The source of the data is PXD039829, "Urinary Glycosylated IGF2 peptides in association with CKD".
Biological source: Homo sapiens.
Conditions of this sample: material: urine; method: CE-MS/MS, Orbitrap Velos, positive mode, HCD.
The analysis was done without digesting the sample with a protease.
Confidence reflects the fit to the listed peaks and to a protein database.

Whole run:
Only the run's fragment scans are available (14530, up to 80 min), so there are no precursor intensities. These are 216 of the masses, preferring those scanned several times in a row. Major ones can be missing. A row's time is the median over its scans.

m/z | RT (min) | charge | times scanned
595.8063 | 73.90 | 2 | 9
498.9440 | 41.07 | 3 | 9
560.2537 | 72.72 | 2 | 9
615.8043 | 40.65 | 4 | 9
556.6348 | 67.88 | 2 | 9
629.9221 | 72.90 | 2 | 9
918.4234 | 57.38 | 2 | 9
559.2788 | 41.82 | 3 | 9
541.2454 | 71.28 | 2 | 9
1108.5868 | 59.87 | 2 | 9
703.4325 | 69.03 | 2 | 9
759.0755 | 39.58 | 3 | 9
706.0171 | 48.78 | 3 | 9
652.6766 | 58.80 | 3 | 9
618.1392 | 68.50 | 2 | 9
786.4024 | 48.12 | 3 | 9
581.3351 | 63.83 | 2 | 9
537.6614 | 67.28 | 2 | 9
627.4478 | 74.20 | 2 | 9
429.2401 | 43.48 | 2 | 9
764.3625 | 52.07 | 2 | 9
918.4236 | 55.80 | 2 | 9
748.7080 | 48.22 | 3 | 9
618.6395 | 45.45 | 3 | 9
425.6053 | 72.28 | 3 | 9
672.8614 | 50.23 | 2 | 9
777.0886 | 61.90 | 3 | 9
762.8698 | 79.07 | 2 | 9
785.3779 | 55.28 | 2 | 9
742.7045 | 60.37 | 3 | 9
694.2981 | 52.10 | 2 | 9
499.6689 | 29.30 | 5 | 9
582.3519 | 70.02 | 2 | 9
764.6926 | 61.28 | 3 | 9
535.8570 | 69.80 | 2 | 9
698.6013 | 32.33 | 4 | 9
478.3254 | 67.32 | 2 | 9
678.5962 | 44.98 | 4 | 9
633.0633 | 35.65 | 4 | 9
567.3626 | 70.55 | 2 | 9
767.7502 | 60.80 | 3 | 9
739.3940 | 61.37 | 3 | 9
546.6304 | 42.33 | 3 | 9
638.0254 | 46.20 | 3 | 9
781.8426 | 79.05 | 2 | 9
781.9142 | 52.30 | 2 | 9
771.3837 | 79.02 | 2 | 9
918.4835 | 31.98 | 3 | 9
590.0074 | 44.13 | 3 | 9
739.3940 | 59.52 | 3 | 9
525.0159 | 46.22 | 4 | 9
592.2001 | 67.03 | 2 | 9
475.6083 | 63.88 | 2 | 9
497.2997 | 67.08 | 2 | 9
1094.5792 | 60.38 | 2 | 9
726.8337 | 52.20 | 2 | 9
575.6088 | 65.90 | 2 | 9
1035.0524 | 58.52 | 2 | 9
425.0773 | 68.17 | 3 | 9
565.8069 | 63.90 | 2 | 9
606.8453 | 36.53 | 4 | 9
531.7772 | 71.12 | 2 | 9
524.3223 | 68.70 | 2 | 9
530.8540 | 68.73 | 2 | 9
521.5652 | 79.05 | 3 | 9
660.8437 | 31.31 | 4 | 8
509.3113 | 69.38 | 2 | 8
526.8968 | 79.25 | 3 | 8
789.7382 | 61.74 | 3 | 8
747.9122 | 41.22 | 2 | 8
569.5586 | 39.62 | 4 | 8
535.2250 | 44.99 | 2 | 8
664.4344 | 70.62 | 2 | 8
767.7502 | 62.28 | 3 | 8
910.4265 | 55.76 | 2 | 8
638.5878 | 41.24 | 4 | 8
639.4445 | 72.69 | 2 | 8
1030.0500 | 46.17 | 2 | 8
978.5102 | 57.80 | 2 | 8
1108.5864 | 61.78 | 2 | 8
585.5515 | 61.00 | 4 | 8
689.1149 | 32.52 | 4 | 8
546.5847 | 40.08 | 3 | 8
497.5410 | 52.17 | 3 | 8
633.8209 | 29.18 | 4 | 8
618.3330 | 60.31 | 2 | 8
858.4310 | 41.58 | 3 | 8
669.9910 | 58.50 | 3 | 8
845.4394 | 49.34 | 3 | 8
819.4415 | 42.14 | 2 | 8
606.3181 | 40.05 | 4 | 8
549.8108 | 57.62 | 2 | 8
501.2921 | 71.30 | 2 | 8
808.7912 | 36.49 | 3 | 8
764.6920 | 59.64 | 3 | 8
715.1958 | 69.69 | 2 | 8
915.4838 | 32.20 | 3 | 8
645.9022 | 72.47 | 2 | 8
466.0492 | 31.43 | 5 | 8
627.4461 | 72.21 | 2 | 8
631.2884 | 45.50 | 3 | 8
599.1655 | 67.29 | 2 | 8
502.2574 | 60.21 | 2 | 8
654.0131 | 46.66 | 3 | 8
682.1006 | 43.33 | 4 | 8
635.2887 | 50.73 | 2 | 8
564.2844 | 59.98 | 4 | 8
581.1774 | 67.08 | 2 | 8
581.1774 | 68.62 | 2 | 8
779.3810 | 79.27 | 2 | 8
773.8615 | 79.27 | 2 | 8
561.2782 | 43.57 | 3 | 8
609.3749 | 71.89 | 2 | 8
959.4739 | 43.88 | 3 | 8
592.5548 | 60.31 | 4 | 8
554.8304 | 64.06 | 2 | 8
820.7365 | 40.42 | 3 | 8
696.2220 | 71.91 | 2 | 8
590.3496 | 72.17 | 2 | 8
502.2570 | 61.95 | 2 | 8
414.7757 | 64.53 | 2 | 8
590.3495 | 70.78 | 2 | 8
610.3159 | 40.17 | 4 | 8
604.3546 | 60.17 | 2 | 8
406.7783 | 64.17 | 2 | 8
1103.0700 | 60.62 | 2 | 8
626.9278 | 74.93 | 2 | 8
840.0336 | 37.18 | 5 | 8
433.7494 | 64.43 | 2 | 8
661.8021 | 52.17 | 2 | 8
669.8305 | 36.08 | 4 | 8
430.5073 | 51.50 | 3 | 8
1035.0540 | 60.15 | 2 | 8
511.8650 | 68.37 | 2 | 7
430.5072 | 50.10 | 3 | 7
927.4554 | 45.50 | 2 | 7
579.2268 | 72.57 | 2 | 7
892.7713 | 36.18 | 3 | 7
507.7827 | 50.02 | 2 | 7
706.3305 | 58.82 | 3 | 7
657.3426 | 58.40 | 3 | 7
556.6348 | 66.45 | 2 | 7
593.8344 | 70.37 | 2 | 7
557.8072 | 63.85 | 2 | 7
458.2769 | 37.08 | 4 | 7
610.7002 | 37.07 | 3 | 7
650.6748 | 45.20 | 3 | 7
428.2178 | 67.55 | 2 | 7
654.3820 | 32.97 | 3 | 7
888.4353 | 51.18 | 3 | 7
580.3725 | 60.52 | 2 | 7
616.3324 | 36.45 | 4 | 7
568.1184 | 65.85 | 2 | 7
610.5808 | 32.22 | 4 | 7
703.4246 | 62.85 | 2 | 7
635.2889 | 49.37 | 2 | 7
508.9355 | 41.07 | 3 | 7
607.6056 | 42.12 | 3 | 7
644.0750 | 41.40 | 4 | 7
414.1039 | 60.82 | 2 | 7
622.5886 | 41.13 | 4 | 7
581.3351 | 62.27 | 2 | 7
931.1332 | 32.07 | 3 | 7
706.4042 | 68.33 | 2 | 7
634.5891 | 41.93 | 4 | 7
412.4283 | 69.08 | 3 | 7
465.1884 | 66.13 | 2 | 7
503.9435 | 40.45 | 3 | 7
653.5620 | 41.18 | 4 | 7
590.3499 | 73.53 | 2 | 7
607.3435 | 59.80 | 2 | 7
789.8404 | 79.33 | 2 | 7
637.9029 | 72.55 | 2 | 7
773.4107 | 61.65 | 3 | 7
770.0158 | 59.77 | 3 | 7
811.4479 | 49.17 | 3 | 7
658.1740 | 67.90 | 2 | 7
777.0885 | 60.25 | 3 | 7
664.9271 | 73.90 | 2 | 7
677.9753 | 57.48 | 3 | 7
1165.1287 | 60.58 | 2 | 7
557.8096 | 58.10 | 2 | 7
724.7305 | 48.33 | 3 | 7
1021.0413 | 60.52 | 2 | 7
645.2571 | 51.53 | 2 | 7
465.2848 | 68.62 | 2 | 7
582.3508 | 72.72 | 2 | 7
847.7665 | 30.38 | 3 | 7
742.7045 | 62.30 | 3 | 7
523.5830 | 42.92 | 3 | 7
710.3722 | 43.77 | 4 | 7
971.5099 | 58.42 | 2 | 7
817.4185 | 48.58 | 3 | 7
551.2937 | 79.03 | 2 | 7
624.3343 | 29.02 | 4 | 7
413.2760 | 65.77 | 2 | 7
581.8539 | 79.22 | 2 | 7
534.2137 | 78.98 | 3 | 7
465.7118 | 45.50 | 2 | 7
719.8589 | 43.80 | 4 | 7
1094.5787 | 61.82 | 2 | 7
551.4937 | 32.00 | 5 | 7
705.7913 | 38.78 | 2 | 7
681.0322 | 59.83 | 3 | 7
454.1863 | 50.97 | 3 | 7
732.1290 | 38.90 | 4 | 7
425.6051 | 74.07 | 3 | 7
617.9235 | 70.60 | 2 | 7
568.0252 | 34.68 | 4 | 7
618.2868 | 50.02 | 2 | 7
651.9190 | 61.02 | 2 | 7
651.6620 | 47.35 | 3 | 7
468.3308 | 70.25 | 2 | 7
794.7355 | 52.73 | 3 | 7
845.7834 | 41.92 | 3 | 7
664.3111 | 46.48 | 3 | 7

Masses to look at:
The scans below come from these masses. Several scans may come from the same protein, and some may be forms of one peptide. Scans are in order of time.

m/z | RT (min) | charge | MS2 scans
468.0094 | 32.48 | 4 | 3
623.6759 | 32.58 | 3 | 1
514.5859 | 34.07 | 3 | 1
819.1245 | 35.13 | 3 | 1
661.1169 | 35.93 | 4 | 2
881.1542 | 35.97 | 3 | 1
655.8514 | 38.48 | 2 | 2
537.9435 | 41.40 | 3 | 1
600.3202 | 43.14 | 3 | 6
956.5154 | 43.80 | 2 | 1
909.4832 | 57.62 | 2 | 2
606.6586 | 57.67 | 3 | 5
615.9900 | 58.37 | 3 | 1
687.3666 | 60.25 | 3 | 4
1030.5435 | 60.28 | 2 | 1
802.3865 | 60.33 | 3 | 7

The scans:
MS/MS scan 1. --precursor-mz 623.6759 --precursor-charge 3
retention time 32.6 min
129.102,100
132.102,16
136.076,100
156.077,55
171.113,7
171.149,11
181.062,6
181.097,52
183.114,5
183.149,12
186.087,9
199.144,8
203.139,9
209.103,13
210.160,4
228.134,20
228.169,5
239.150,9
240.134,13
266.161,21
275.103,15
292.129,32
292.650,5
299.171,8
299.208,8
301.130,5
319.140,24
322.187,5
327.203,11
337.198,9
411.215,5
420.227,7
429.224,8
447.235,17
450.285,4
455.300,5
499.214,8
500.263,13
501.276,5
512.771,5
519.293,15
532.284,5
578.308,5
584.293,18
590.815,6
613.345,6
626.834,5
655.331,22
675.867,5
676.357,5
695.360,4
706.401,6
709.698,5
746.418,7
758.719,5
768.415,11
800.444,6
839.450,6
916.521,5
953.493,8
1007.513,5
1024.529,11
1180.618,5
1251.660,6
Interpretation: YQKVVAGVANALAHKYH
P(correct): 99%
Protein: Hemoglobin subunit beta (HBB, P68871) (or a close relative)
Identified fragments: imm. Y = 136.076, y1 = 156.077, internal-VA = 171.113, internal-VV-CO = 171.149, internal-AN = 186.087, internal-VV = 199.144, internal-AH = 209.103, internal-VAG = 228.134, internal-KV = 228.169, internal-HK = 266.161, b2-NH3 = 275.103, b2 = 292.129, y4^2+ = 292.650, internal-NAL = 299.171, y2-H2O = 301.130, y2 = 319.140, internal-LAH = 322.187, internal-VVAG = 327.203, internal-AHK = 337.198, b3 = 420.227, y3-H2O = 429.224, y3 = 447.235, internal-LAHK = 450.285, internal-QKVV = 455.300, internal-AHKY = 500.263, y9^2+ = 512.771, b4 = 519.293, y4 = 584.293, y11^2+ = 590.815, y5 = 655.331, y13^2+ = 675.867, b7 = 746.418, y6 = 768.415, y7 = 839.450, b9 = 916.521, y8 = 953.493, y9-NH3 = 1007.513, y9 = 1024.529, y11 = 1180.618, y12 = 1251.660

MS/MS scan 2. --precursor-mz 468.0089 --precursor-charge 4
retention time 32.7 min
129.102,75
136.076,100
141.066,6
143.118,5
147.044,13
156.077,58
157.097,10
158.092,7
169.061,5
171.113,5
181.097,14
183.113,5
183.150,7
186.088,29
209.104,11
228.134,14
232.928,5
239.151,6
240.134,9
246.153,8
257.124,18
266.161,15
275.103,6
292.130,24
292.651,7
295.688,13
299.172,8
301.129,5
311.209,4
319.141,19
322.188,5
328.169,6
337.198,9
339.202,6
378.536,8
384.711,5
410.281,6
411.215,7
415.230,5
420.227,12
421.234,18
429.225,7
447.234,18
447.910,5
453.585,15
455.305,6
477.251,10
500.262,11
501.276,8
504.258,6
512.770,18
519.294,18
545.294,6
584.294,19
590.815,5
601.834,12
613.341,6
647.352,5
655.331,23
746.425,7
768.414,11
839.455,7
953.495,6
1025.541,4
The same neutral mass as scan 1, at another charge and at about the same time. Recurring here: scan 1's y4, y4^2+, y5, y6, y7, y8, y9^2+ and y11^2+.
Interpretation: YQKVVAGVANALAHKYH
P(correct): 99%
Protein: Hemoglobin subunit beta (HBB, P68871) (or a close relative)
Identified fragments: internal-GV-CO = 129.102, imm. Y = 136.076, internal-VA-CO = 143.118, y1 = 156.077, internal-GV = 157.097, internal-AN-CO = 158.092, internal-VA = 171.113, internal-AN = 186.088, internal-AH = 209.104, internal-VAG = 228.134, internal-ANA = 257.124, internal-HK = 266.161, b2-NH3 = 275.103, b2 = 292.130, y4^2+ = 292.651, internal-NAL = 299.172, y2-H2O = 301.129, y2 = 319.141, internal-LAH = 322.188, y5^2+ = 328.169, internal-AHK = 337.198, y6^2+ = 384.711, b3 = 420.227, y3-H2O = 429.225, y3 = 447.234, y8^2+ = 477.251, internal-AHKY = 500.262, y9-NH3^2+ = 504.258, y9^2+ = 512.770, b4 = 519.294, y4 = 584.294, y11^2+ = 590.815, y5 = 655.331, b7 = 746.425, y6 = 768.414, y7 = 839.455, y8 = 953.495

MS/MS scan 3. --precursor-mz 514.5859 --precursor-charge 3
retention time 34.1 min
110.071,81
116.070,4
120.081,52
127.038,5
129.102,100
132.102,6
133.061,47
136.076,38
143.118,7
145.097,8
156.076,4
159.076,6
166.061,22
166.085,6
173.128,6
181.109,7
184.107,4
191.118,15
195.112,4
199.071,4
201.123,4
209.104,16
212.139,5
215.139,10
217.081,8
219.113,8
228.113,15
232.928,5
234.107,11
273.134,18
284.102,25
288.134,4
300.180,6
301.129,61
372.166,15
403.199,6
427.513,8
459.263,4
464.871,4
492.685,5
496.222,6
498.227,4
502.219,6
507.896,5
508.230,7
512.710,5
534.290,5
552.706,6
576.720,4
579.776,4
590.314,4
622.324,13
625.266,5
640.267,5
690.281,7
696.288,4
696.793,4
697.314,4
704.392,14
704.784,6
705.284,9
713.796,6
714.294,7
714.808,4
Interpretation: YHAFSAM[+15.9949]KKVETN
P(correct): 90%
Protein: Plasma protease C1 inhibitor (SERPING1, P05155)
Identified fragments: imm. H = 110.071, imm. F = 120.081, y1 = 133.061, imm. Y = 136.076, internal-SA = 159.076, internal-HA-CO = 181.109, internal-AF-CO = 191.118, internal-HA = 209.104, y2-NH3 = 217.081, internal-AF = 219.113, y2 = 234.107, a2 = 273.134, b2 = 301.129, b3 = 372.166, y5 = 590.314

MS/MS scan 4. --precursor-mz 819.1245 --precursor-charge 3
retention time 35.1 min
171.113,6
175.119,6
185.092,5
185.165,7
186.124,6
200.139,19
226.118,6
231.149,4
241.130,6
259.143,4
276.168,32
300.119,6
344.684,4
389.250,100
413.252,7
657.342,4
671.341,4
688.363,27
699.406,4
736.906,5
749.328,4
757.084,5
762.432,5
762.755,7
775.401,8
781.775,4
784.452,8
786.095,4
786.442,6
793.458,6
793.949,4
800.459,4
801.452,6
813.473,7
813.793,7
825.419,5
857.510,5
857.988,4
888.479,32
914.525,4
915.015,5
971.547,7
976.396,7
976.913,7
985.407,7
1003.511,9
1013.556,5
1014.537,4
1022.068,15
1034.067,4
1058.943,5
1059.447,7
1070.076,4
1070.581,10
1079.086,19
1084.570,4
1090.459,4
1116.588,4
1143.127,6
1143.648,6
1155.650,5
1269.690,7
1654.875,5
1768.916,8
Interpretation: VAKNTNNKISRLLDSLPSDTRL
P(correct): 99%
Protein: Plasma protease C1 inhibitor (SERPING1, P05155)
Identified fragments: b2 = 171.113, internal-PS = 185.092, y3-H2O^2+ = 186.124, internal-AK = 200.139, internal-PSD = 300.119, y6^2+ = 344.684, y3 = 389.250, b4 = 413.252, y6-NH3 = 671.341, y6 = 688.363, y13^2+ = 736.906, b14^2+ = 784.452, y14^2+ = 793.458, y7 = 801.452, y15^2+ = 857.510, y8 = 888.479, y16^2+ = 914.525, y17^2+ = 971.547, y9 = 1003.511, y18-NH3^2+ = 1013.556, y18^2+ = 1022.068, b19^2+ = 1034.067, y19-H2O^2+ = 1070.076, b10 = 1070.581, y19^2+ = 1079.086, b20^2+ = 1084.570, y10 = 1116.588, y20^2+ = 1143.127

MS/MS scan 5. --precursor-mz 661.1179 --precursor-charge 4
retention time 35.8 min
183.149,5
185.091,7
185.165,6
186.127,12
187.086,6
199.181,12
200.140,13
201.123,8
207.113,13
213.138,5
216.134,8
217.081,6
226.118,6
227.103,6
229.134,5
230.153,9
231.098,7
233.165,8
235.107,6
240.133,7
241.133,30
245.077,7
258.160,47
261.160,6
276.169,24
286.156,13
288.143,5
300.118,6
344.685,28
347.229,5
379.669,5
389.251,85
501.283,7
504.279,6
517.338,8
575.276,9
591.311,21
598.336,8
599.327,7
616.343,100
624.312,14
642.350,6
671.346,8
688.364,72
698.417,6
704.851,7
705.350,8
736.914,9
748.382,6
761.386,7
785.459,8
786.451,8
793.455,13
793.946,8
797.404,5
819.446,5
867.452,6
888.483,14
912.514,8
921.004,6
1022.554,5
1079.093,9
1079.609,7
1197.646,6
Relative to scan 4, the neutral mass is about 186.09 Da heavier. Shared peaks include that scan's y3, y6, y6^2+, y8, y13^2+, y14^2+ and y19^2+.
Interpretation: WVAKNTNNKISRLLDSLPSDTRL
P(correct): 99%
Protein: Plasma protease C1 inhibitor (SERPING1, P05155)
Identified fragments: internal-PS = 185.091, y3-H2O^2+ = 186.127, internal-AK = 200.140, internal-IS = 201.123, internal-DT = 217.081, a2 = 258.160, b2 = 286.156, internal-PSD = 300.118, y6^2+ = 344.685, y3 = 389.251, y4 = 504.279, y5 = 591.311, b5 = 599.327, y6-NH3 = 671.346, y6 = 688.364, y13^2+ = 736.914, y14^2+ = 793.455, b7-NH3 = 797.404, y8 = 888.483, b16^2+ = 921.004, y19^2+ = 1079.093

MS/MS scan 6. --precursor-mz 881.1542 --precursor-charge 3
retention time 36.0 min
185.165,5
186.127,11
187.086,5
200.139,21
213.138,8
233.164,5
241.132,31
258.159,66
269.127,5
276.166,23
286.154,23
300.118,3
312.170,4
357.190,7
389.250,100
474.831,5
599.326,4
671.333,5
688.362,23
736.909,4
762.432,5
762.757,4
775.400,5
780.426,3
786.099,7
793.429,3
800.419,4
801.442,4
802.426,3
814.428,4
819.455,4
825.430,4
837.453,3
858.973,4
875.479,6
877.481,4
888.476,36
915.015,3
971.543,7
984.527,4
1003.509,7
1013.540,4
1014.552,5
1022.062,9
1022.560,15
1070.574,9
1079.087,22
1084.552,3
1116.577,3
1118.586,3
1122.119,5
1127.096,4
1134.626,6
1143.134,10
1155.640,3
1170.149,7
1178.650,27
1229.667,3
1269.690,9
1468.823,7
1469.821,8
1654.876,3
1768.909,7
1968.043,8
The same neutral mass as scan 5, at another charge and at about the same time. The peaks in common include that scan's b2, b5, y3, y6, y8, y13^2+ and y19^2+.
Interpretation: WVAKNTNNKISRLLDSLPSDTRL
P(correct): 99%
Protein: Plasma protease C1 inhibitor (SERPING1, P05155)
Identified fragments: y3-H2O^2+ = 186.127, internal-AK = 200.139, a2 = 258.159, b2 = 286.154, internal-PSD = 300.118, b3 = 357.190, y3 = 389.250, b5 = 599.326, y6-NH3 = 671.333, y6 = 688.362, y13^2+ = 736.909, y21^3+ = 786.099, y7 = 801.442, b7 = 814.428, precursor-NH3^3+ = 875.479, b15^2+ = 877.481, y8 = 888.476, y17^2+ = 971.543, y9 = 1003.509, y18-NH3^2+ = 1013.540, y18^2+ = 1022.062, y18^2+ 13C = 1022.560, y19-NH3^2+ = 1070.574, y19^2+ = 1079.087, y10 = 1116.577, b20-NH3^2+ = 1118.586, b20^2+ = 1127.096, y20-NH3^2+ = 1134.626, y20^2+ = 1143.134, y21-NH3^2+ = 1170.149, y21^2+ = 1178.650, y11 = 1229.667

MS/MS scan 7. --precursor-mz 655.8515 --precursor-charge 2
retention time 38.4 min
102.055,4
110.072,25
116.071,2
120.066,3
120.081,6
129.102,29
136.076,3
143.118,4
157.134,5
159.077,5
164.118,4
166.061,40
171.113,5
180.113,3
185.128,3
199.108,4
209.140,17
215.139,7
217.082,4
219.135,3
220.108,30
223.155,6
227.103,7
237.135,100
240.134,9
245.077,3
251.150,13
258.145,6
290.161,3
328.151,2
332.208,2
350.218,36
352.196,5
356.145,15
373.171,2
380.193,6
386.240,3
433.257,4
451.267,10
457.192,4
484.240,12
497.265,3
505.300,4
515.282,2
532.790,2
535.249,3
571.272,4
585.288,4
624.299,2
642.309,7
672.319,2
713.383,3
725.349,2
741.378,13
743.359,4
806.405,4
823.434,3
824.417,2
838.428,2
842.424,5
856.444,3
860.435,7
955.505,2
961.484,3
Interpretation: VHLTPEEKSAVT
P(correct): 99%
Protein: Hemoglobin subunit beta (HBB, P68871) (or a close relative)
Identified fragments: y1-H2O = 102.055, imm. H = 110.072, y1 = 120.066, internal-AV-CO = 143.118, internal-SA = 159.077, internal-AV = 171.113, internal-TP = 199.108, a2 = 209.140, internal-LT = 215.139, y2 = 219.135, internal-HL-CO = 223.155, internal-PE = 227.103, b2 = 237.135, internal-EK-H2O = 240.134, internal-HL = 251.150, internal-EK = 258.145, internal-TPE = 328.151, b3-H2O = 332.208, b3 = 350.218, internal-HLT = 352.196, internal-PEE = 356.145, internal-KSAV = 386.240, b4-H2O = 433.257, b4 = 451.267, internal-TPEE = 457.192, internal-PEEK = 484.240, y5 = 505.300, internal-PEEKS = 571.272, internal-PEEKSA = 642.309, b7 = 806.405, y8-H2O = 842.424, y8 = 860.435, y9 = 961.484

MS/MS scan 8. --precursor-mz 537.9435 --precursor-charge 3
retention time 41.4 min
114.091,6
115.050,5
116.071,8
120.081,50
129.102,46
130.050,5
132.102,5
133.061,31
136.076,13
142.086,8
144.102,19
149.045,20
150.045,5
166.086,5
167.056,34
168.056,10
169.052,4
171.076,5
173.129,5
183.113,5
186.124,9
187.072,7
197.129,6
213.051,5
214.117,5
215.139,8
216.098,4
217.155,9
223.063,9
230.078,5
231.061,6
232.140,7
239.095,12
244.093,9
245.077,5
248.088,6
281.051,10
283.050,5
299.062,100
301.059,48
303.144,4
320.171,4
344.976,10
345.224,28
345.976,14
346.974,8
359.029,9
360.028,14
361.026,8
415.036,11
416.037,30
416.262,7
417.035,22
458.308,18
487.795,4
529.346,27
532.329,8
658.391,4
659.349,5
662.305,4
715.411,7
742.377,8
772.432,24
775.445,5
Interpretation: YRVLKDQVNTFDN
P(correct): 90%
Protein: Heparin cofactor 2 (SERPIND1, P05546)
Identified fragments: y1-H2O = 115.050, imm. F = 120.081, y1 = 133.061, imm. Y = 136.076, y2-H2O = 230.078, y2-NH3 = 231.061, y2 = 248.088, b2-NH3 = 303.144, b2 = 320.171, b4 = 532.329, b6 = 775.445
Apparently also in the isolation window: GKVNVDEVGGEALGRL [z=3] - y1 = 132.102, b2 = 186.124, y3 = 345.224, y4 = 458.308, y5 = 529.346, y6 = 658.391, y7 = 715.411, b7 = 742.377, y8 = 772.432

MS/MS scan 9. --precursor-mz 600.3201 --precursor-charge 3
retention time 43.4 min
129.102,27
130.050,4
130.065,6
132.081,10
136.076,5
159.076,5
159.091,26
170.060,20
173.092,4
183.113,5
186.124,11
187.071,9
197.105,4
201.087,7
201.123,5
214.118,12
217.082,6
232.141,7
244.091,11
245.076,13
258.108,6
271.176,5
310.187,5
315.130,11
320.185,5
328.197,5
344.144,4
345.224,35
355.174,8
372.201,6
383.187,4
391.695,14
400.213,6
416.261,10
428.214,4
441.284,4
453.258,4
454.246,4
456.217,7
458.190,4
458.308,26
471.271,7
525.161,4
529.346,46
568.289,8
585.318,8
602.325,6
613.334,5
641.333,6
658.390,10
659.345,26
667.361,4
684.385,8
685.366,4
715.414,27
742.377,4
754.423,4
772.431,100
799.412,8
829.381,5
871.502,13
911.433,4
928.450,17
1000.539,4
Interpretation: WGKVNVDEVGGEALGRL
P(correct): 99%
Protein: Hemoglobin subunit beta (HBB, P68871) (or a close relative)
Identified fragments: internal-GE-CO = 159.076, imm. W = 159.091, internal-EA-CO = 173.092, internal-GK = 186.124, internal-GE = 187.071, internal-EA = 201.087, internal-VN = 214.118, internal-DE-CO = 217.082, internal-GGE = 244.091, internal-DE = 245.076, internal-GEA = 258.108, y2-NH3 = 271.176, internal-GGEA = 315.130, y3-NH3 = 328.197, internal-VDE = 344.144, y3 = 345.224, b3-NH3 = 355.174, b3 = 372.201, b7-NH3^2+ = 391.695, b7^2+ = 400.213, internal-VNVD = 428.214, y4-NH3 = 441.284, b4-H2O = 453.258, b4-NH3 = 454.246, b8-NH3^2+ = 456.217, internal-NVDE = 458.190, y4 = 458.308, b4 = 471.271, y5 = 529.346, b5-NH3 = 568.289, b5 = 585.318, y6 = 658.390, b6-NH3 = 667.361, b6 = 684.385, y7 = 715.414, y8-H2O = 754.423, y8 = 772.431, b7 = 799.412, y9 = 871.502, b8-NH3 = 911.433, b8 = 928.450, y10 = 1000.539

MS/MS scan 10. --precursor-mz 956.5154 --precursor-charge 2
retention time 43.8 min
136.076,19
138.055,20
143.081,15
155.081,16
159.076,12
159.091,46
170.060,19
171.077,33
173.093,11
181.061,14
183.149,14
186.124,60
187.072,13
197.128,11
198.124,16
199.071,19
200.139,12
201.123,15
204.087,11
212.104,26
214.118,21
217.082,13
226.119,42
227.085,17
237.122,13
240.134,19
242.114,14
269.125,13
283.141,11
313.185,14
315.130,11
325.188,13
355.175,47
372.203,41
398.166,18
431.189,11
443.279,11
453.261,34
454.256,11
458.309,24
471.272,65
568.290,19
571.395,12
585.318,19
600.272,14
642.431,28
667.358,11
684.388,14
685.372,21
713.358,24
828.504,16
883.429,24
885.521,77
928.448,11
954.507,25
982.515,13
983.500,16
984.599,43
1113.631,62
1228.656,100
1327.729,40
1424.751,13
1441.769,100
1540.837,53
Relative to scan 9, the neutral mass is about 113.08 Da heavier. The peaks in common include scan 9's b3, b4, b5, b6 and b8. Shifted by that mass: scan 9's y3 to 458.309 (y4 here), y4 to 571.395 (y5 here), y5 to 642.431 (y6 here), y7 to 828.504 (y8 here), y8 to 885.521 (y9 here).
Interpretation: WGKVNVDEVGGEALGRLL
P(correct): 99%
Protein: Hemoglobin subunit beta (HBB, P68871) (or a close relative)
Identified fragments: internal-GE-CO = 159.076, imm. W = 159.091, internal-GK = 186.124, internal-GE = 187.072, internal-VN = 214.118, internal-VNV = 313.185, internal-GGEA = 315.130, b3-NH3 = 355.175, b3 = 372.203, a4 = 443.279, b4-H2O = 453.261, y4 = 458.309, b4 = 471.272, b5-NH3 = 568.290, y5 = 571.395, b5 = 585.318, y6 = 642.431, b6-NH3 = 667.358, b6 = 684.388, y8 = 828.504, y9 = 885.521, b8 = 928.448, y10 = 984.599, y11 = 1113.631, y12 = 1228.656, y13 = 1327.729, y14-NH3 = 1424.751, y14 = 1441.769, y15 = 1540.837

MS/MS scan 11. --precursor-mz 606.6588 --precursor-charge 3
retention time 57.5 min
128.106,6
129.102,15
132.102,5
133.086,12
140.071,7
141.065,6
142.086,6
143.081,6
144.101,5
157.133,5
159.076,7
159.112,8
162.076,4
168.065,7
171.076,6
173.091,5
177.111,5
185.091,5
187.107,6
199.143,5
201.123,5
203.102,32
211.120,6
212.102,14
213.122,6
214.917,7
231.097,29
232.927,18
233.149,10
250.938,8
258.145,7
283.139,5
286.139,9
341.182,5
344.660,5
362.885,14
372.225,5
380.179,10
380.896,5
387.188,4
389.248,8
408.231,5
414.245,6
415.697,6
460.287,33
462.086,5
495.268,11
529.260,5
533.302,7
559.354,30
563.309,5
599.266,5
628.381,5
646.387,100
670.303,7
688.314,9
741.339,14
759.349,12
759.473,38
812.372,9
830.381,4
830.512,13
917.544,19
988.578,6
Interpretation: TETGVEAAAASAISVARTL
P(correct): 99%
Protein: Plasma protease C1 inhibitor (SERPING1, P05155)
Identified fragments: y1 = 132.102, internal-TG-H2O = 141.065, internal-AA = 143.081, internal-TG = 159.076, internal-SV-CO = 159.112, internal-SV = 187.107, internal-IS = 201.123, a2 = 203.102, b2 = 231.097, y2 = 233.149, internal-TGV = 258.145, internal-GVE = 286.139, y3-NH3 = 372.225, internal-ETGV = 387.188, y3 = 389.248, internal-SVAR = 414.245, y4 = 460.287, y5 = 559.354, b6-H2O = 599.266, y6-H2O = 628.381, y6 = 646.387, b7-H2O = 670.303, b7 = 688.314, b8-H2O = 741.339, b8 = 759.349, y7 = 759.473, b9-H2O = 812.372, b9 = 830.381, y8 = 830.512, y9 = 917.544, y10 = 988.578

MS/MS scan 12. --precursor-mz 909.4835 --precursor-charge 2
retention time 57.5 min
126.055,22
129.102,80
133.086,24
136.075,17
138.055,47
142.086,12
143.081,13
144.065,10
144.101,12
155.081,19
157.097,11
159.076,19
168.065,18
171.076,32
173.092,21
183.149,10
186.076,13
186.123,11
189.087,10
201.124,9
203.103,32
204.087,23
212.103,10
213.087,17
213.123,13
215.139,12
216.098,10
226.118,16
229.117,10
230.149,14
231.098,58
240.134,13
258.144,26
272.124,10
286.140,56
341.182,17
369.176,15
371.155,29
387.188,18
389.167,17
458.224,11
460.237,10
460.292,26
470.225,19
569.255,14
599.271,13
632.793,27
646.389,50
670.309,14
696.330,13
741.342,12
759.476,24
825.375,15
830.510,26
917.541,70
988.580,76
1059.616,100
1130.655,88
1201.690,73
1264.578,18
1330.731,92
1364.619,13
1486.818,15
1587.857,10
The same neutral mass as scan 11, at another charge and at about the same time. The peaks in common include scan 11's b2, y4, y6, y7, y8, y9 and y10.
Interpretation: TETGVEAAAASAISVARTL
P(correct): 99%
Protein: Plasma protease C1 inhibitor (SERPING1, P05155)
Identified fragments: internal-GV-CO = 129.102, internal-AA = 143.081, internal-GV = 157.097, internal-TG = 159.076, internal-IS = 201.124, a2 = 203.103, b2-H2O = 213.087, y2-H2O = 215.139, internal-VE = 229.117, b2 = 231.098, internal-TGV-H2O = 240.134, internal-TGV = 258.144, internal-EAA = 272.124, internal-GVE = 286.140, b4-H2O = 371.155, internal-ETGV = 387.188, b4 = 389.167, y4 = 460.292, b5-H2O = 470.225, b6-H2O = 599.271, y6 = 646.389, b7-H2O = 670.309, b8-H2O = 741.342, y7 = 759.476, y8 = 830.510, y9 = 917.541, y10 = 988.580, y11 = 1059.616, y12 = 1130.655, y13 = 1201.690, y14 = 1330.731, y16 = 1486.818, y17 = 1587.857

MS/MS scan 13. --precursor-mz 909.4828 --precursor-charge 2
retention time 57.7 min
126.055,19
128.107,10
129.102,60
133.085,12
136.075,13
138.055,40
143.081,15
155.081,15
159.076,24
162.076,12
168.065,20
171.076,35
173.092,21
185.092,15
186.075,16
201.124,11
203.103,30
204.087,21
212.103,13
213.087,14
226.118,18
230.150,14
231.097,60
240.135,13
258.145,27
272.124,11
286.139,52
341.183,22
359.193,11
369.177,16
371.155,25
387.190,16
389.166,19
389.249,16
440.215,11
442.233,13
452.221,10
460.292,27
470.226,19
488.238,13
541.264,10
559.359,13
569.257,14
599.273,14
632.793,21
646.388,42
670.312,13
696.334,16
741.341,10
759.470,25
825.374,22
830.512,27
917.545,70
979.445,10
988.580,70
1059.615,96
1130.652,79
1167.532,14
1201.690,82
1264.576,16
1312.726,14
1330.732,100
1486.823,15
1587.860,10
Same precursor as scan 12 and at about the same time. Recurring here: that scan's y9, y10, y11, y12, y13, y14, y16 and y17.
Interpretation: TETGVEAAAASAISVARTL
P(correct): 99%
Protein: Plasma protease C1 inhibitor (SERPING1, P05155)
Identified fragments: internal-AA = 143.081, internal-TG = 159.076, internal-IS = 201.124, a2 = 203.103, b2-H2O = 213.087, b2 = 231.097, internal-TGV-H2O = 240.135, internal-TGV = 258.145, internal-EAA = 272.124, internal-GVE = 286.139, internal-SAIS = 359.193, b4-H2O = 371.155, internal-ETGV = 387.190, b4 = 389.166, y3 = 389.249, y4 = 460.292, b5-H2O = 470.226, b5 = 488.238, y5 = 559.359, b6-H2O = 599.273, y6 = 646.388, b7-H2O = 670.312, b8-H2O = 741.341, y7 = 759.470, y8 = 830.512, y9 = 917.545, y10 = 988.580, y11 = 1059.615, y12 = 1130.652, y13 = 1201.690, y14-H2O = 1312.726, y14 = 1330.732, y16 = 1486.823, y17 = 1587.860

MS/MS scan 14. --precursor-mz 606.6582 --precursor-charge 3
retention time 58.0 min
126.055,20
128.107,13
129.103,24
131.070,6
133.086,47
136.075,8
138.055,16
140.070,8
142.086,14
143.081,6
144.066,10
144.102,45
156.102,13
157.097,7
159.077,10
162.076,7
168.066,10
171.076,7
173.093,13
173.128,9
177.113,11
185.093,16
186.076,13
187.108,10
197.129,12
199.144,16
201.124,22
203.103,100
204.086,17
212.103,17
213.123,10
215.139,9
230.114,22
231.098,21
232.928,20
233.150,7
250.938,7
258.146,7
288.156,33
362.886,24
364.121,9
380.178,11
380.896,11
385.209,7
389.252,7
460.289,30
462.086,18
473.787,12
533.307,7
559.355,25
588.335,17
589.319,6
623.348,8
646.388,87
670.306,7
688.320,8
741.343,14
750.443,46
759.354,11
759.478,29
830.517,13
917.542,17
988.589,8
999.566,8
The same neutral mass as scan 12, at another charge and at about the same time. Shared peaks include that scan's b2, y4, y6, y7, y8, y9 and y10.
Interpretation: TETGVEAAAASAISVARTL
P(correct): 99%
Protein: Plasma protease C1 inhibitor (SERPING1, P05155)
Identified fragments: a2 = 203.103, internal-AAS-H2O = 212.103, y2-H2O = 215.139, internal-AAS = 230.114, b2 = 231.098, y2 = 233.150, internal-TGV = 258.146, y3 = 389.252, y4 = 460.289, y5 = 559.355, y6 = 646.388, b7-H2O = 670.306, b7 = 688.320, b8-H2O = 741.343, b8 = 759.354, y7 = 759.478, y8 = 830.517, y9 = 917.542, y10 = 988.589

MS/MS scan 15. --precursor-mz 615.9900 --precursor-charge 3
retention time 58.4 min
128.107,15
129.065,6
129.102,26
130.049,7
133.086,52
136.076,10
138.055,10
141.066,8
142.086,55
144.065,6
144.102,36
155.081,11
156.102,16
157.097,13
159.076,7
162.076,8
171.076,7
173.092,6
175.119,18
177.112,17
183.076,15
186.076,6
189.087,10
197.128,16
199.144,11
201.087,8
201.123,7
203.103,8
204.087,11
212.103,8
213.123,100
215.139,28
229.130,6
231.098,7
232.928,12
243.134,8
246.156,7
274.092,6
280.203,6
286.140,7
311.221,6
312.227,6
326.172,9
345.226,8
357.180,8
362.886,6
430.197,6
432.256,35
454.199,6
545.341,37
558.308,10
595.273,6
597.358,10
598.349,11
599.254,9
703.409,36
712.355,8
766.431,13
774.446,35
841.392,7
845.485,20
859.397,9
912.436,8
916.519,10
Interpretation: ELTETGVEAAAASAISVAR
P(correct): 99%
Protein: Plasma protease C1 inhibitor (SERPING1, P05155)
Identified fragments: y1 = 175.119, a2 = 215.139, y2-NH3 = 229.130, b2 = 243.134, y2 = 246.156, internal-GVE = 286.140, b3-H2O = 326.172, y3 = 345.226, y4 = 432.256, y5 = 545.341, y7 = 703.409, b7-H2O = 712.355, y8 = 774.446, b8-H2O = 841.392, y9 = 845.485, b8 = 859.397, b9-H2O = 912.436, y10 = 916.519

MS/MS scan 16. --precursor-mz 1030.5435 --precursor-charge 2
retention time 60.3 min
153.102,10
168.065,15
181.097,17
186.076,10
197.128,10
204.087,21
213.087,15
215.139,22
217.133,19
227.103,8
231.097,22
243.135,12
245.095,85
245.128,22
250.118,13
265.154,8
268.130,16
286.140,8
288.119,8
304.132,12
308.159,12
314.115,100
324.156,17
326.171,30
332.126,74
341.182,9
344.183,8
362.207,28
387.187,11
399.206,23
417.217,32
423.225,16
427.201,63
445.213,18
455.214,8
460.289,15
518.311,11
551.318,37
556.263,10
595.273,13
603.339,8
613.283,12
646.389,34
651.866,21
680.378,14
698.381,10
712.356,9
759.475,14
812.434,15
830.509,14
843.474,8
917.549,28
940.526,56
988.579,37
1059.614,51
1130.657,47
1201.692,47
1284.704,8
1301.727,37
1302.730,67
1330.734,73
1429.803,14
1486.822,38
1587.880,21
Relative to scan 15, this peptide measures about 214.12 Da heavier. The peaks in common include that scan's b2. Moved by the same mass: scan 15's y2 to 460.289 (y4 here), y4 to 646.389 (y6 here), y5 to 759.475 (y7 here), y7 to 917.549 (y9 here), y8 to 988.579 (y10 here).
Interpretation: ELTETGVEAAAASAISVARTL
P(correct): 99%
Protein: Plasma protease C1 inhibitor (SERPING1, P05155)
Identified fragments: a2 = 215.139, b2 = 243.135, internal-GVE-H2O = 268.130, internal-GVE = 286.140, internal-ETG = 288.119, b3-H2O = 326.171, b3 = 344.183, internal-ETGV = 387.187, b4-H2O = 455.214, y4 = 460.289, b5-H2O = 556.263, b6-H2O = 613.283, y6 = 646.389, b7-H2O = 712.356, y7 = 759.475, y8 = 830.509, y9 = 917.549, y10 = 988.579, y11 = 1059.614, y12 = 1130.657, y13 = 1201.692, y14 = 1330.734, y15 = 1429.803, y16 = 1486.822, y17 = 1587.880

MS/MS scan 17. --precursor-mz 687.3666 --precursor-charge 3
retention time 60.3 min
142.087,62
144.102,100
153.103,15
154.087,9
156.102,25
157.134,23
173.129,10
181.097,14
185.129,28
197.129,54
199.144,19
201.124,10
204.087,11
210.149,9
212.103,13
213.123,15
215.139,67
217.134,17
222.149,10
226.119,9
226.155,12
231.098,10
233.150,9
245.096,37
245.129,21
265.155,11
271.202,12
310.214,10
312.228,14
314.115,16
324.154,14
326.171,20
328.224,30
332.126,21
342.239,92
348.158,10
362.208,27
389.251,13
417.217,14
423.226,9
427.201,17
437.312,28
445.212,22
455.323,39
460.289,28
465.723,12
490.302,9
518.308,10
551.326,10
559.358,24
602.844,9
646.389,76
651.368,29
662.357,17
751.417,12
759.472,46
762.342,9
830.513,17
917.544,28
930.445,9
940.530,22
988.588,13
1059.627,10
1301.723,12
Same neutral mass as scan 16, at another charge and at about the same time. Recurring here: that scan's y4, y6, y7, y8, y9, y10 and y11.
Interpretation: ELTETGVEAAAASAISVARTL
P(correct): 99%
Protein: Plasma protease C1 inhibitor (SERPING1, P05155)
Identified fragments: a2 = 215.139, y2 = 233.150, b3-H2O = 326.171, y3 = 389.251, y4 = 460.289, y5 = 559.358, y6 = 646.389, y7 = 759.472, y8 = 830.513, y9 = 917.544, b9 = 930.445, y10 = 988.588, y11 = 1059.627

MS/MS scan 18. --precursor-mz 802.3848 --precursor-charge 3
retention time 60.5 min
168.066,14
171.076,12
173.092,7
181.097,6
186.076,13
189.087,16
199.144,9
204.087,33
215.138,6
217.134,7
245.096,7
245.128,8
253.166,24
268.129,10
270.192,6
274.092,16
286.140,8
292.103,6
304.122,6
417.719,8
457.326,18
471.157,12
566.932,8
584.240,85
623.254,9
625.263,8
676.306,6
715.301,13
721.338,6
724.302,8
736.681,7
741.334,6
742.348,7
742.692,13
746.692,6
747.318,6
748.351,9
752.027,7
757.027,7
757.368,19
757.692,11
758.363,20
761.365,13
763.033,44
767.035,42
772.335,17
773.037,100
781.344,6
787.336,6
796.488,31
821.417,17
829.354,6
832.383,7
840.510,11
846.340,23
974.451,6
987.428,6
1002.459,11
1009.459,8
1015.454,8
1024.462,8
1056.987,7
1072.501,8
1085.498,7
Interpretation: no peptide assigned

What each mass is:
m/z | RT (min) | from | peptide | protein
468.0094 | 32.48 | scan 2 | YQKVVAGVANALAHKYH | HBB (or a close relative)
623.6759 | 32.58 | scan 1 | YQKVVAGVANALAHKYH | HBB (or a close relative)
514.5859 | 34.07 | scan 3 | YHAFSAM[+15.9949]KKVETN | SERPING1
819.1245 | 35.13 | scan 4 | VAKNTNNKISRLLDSLPSDTRL | SERPING1
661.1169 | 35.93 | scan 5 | WVAKNTNNKISRLLDSLPSDTRL | SERPING1
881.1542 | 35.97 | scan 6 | WVAKNTNNKISRLLDSLPSDTRL | SERPING1
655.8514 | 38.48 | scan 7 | VHLTPEEKSAVT | HBB (or a close relative)
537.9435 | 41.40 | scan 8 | YRVLKDQVNTFDN | SERPIND1
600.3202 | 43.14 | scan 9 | WGKVNVDEVGGEALGRL | HBB (or a close relative)
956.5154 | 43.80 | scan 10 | WGKVNVDEVGGEALGRLL | HBB (or a close relative)
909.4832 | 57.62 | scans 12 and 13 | TETGVEAAAASAISVARTL | SERPING1
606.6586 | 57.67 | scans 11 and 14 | TETGVEAAAASAISVARTL | SERPING1
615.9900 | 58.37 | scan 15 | ELTETGVEAAAASAISVAR | SERPING1
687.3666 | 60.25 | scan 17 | ELTETGVEAAAASAISVARTL | SERPING1
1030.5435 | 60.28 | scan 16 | ELTETGVEAAAASAISVARTL | SERPING1
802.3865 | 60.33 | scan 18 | not assigned | -

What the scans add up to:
- Scans 1, 2, 7, 9 and 10: 4 peptides of Hemoglobin subunit beta (HBB, P68871). These scans cover residues 2-13, 16-33 and 131-147 of its 147 residues. 1 of the peptides could also come from a close relative.
- Scans 3, 4, 5, 6, 11, 12, 13, 14, 15, 16 and 17: 6 peptides of Plasma protease C1 inhibitor (SERPING1, P05155). These scans cover residues 154-166, 265-287 and 448-468 of its 500 residues.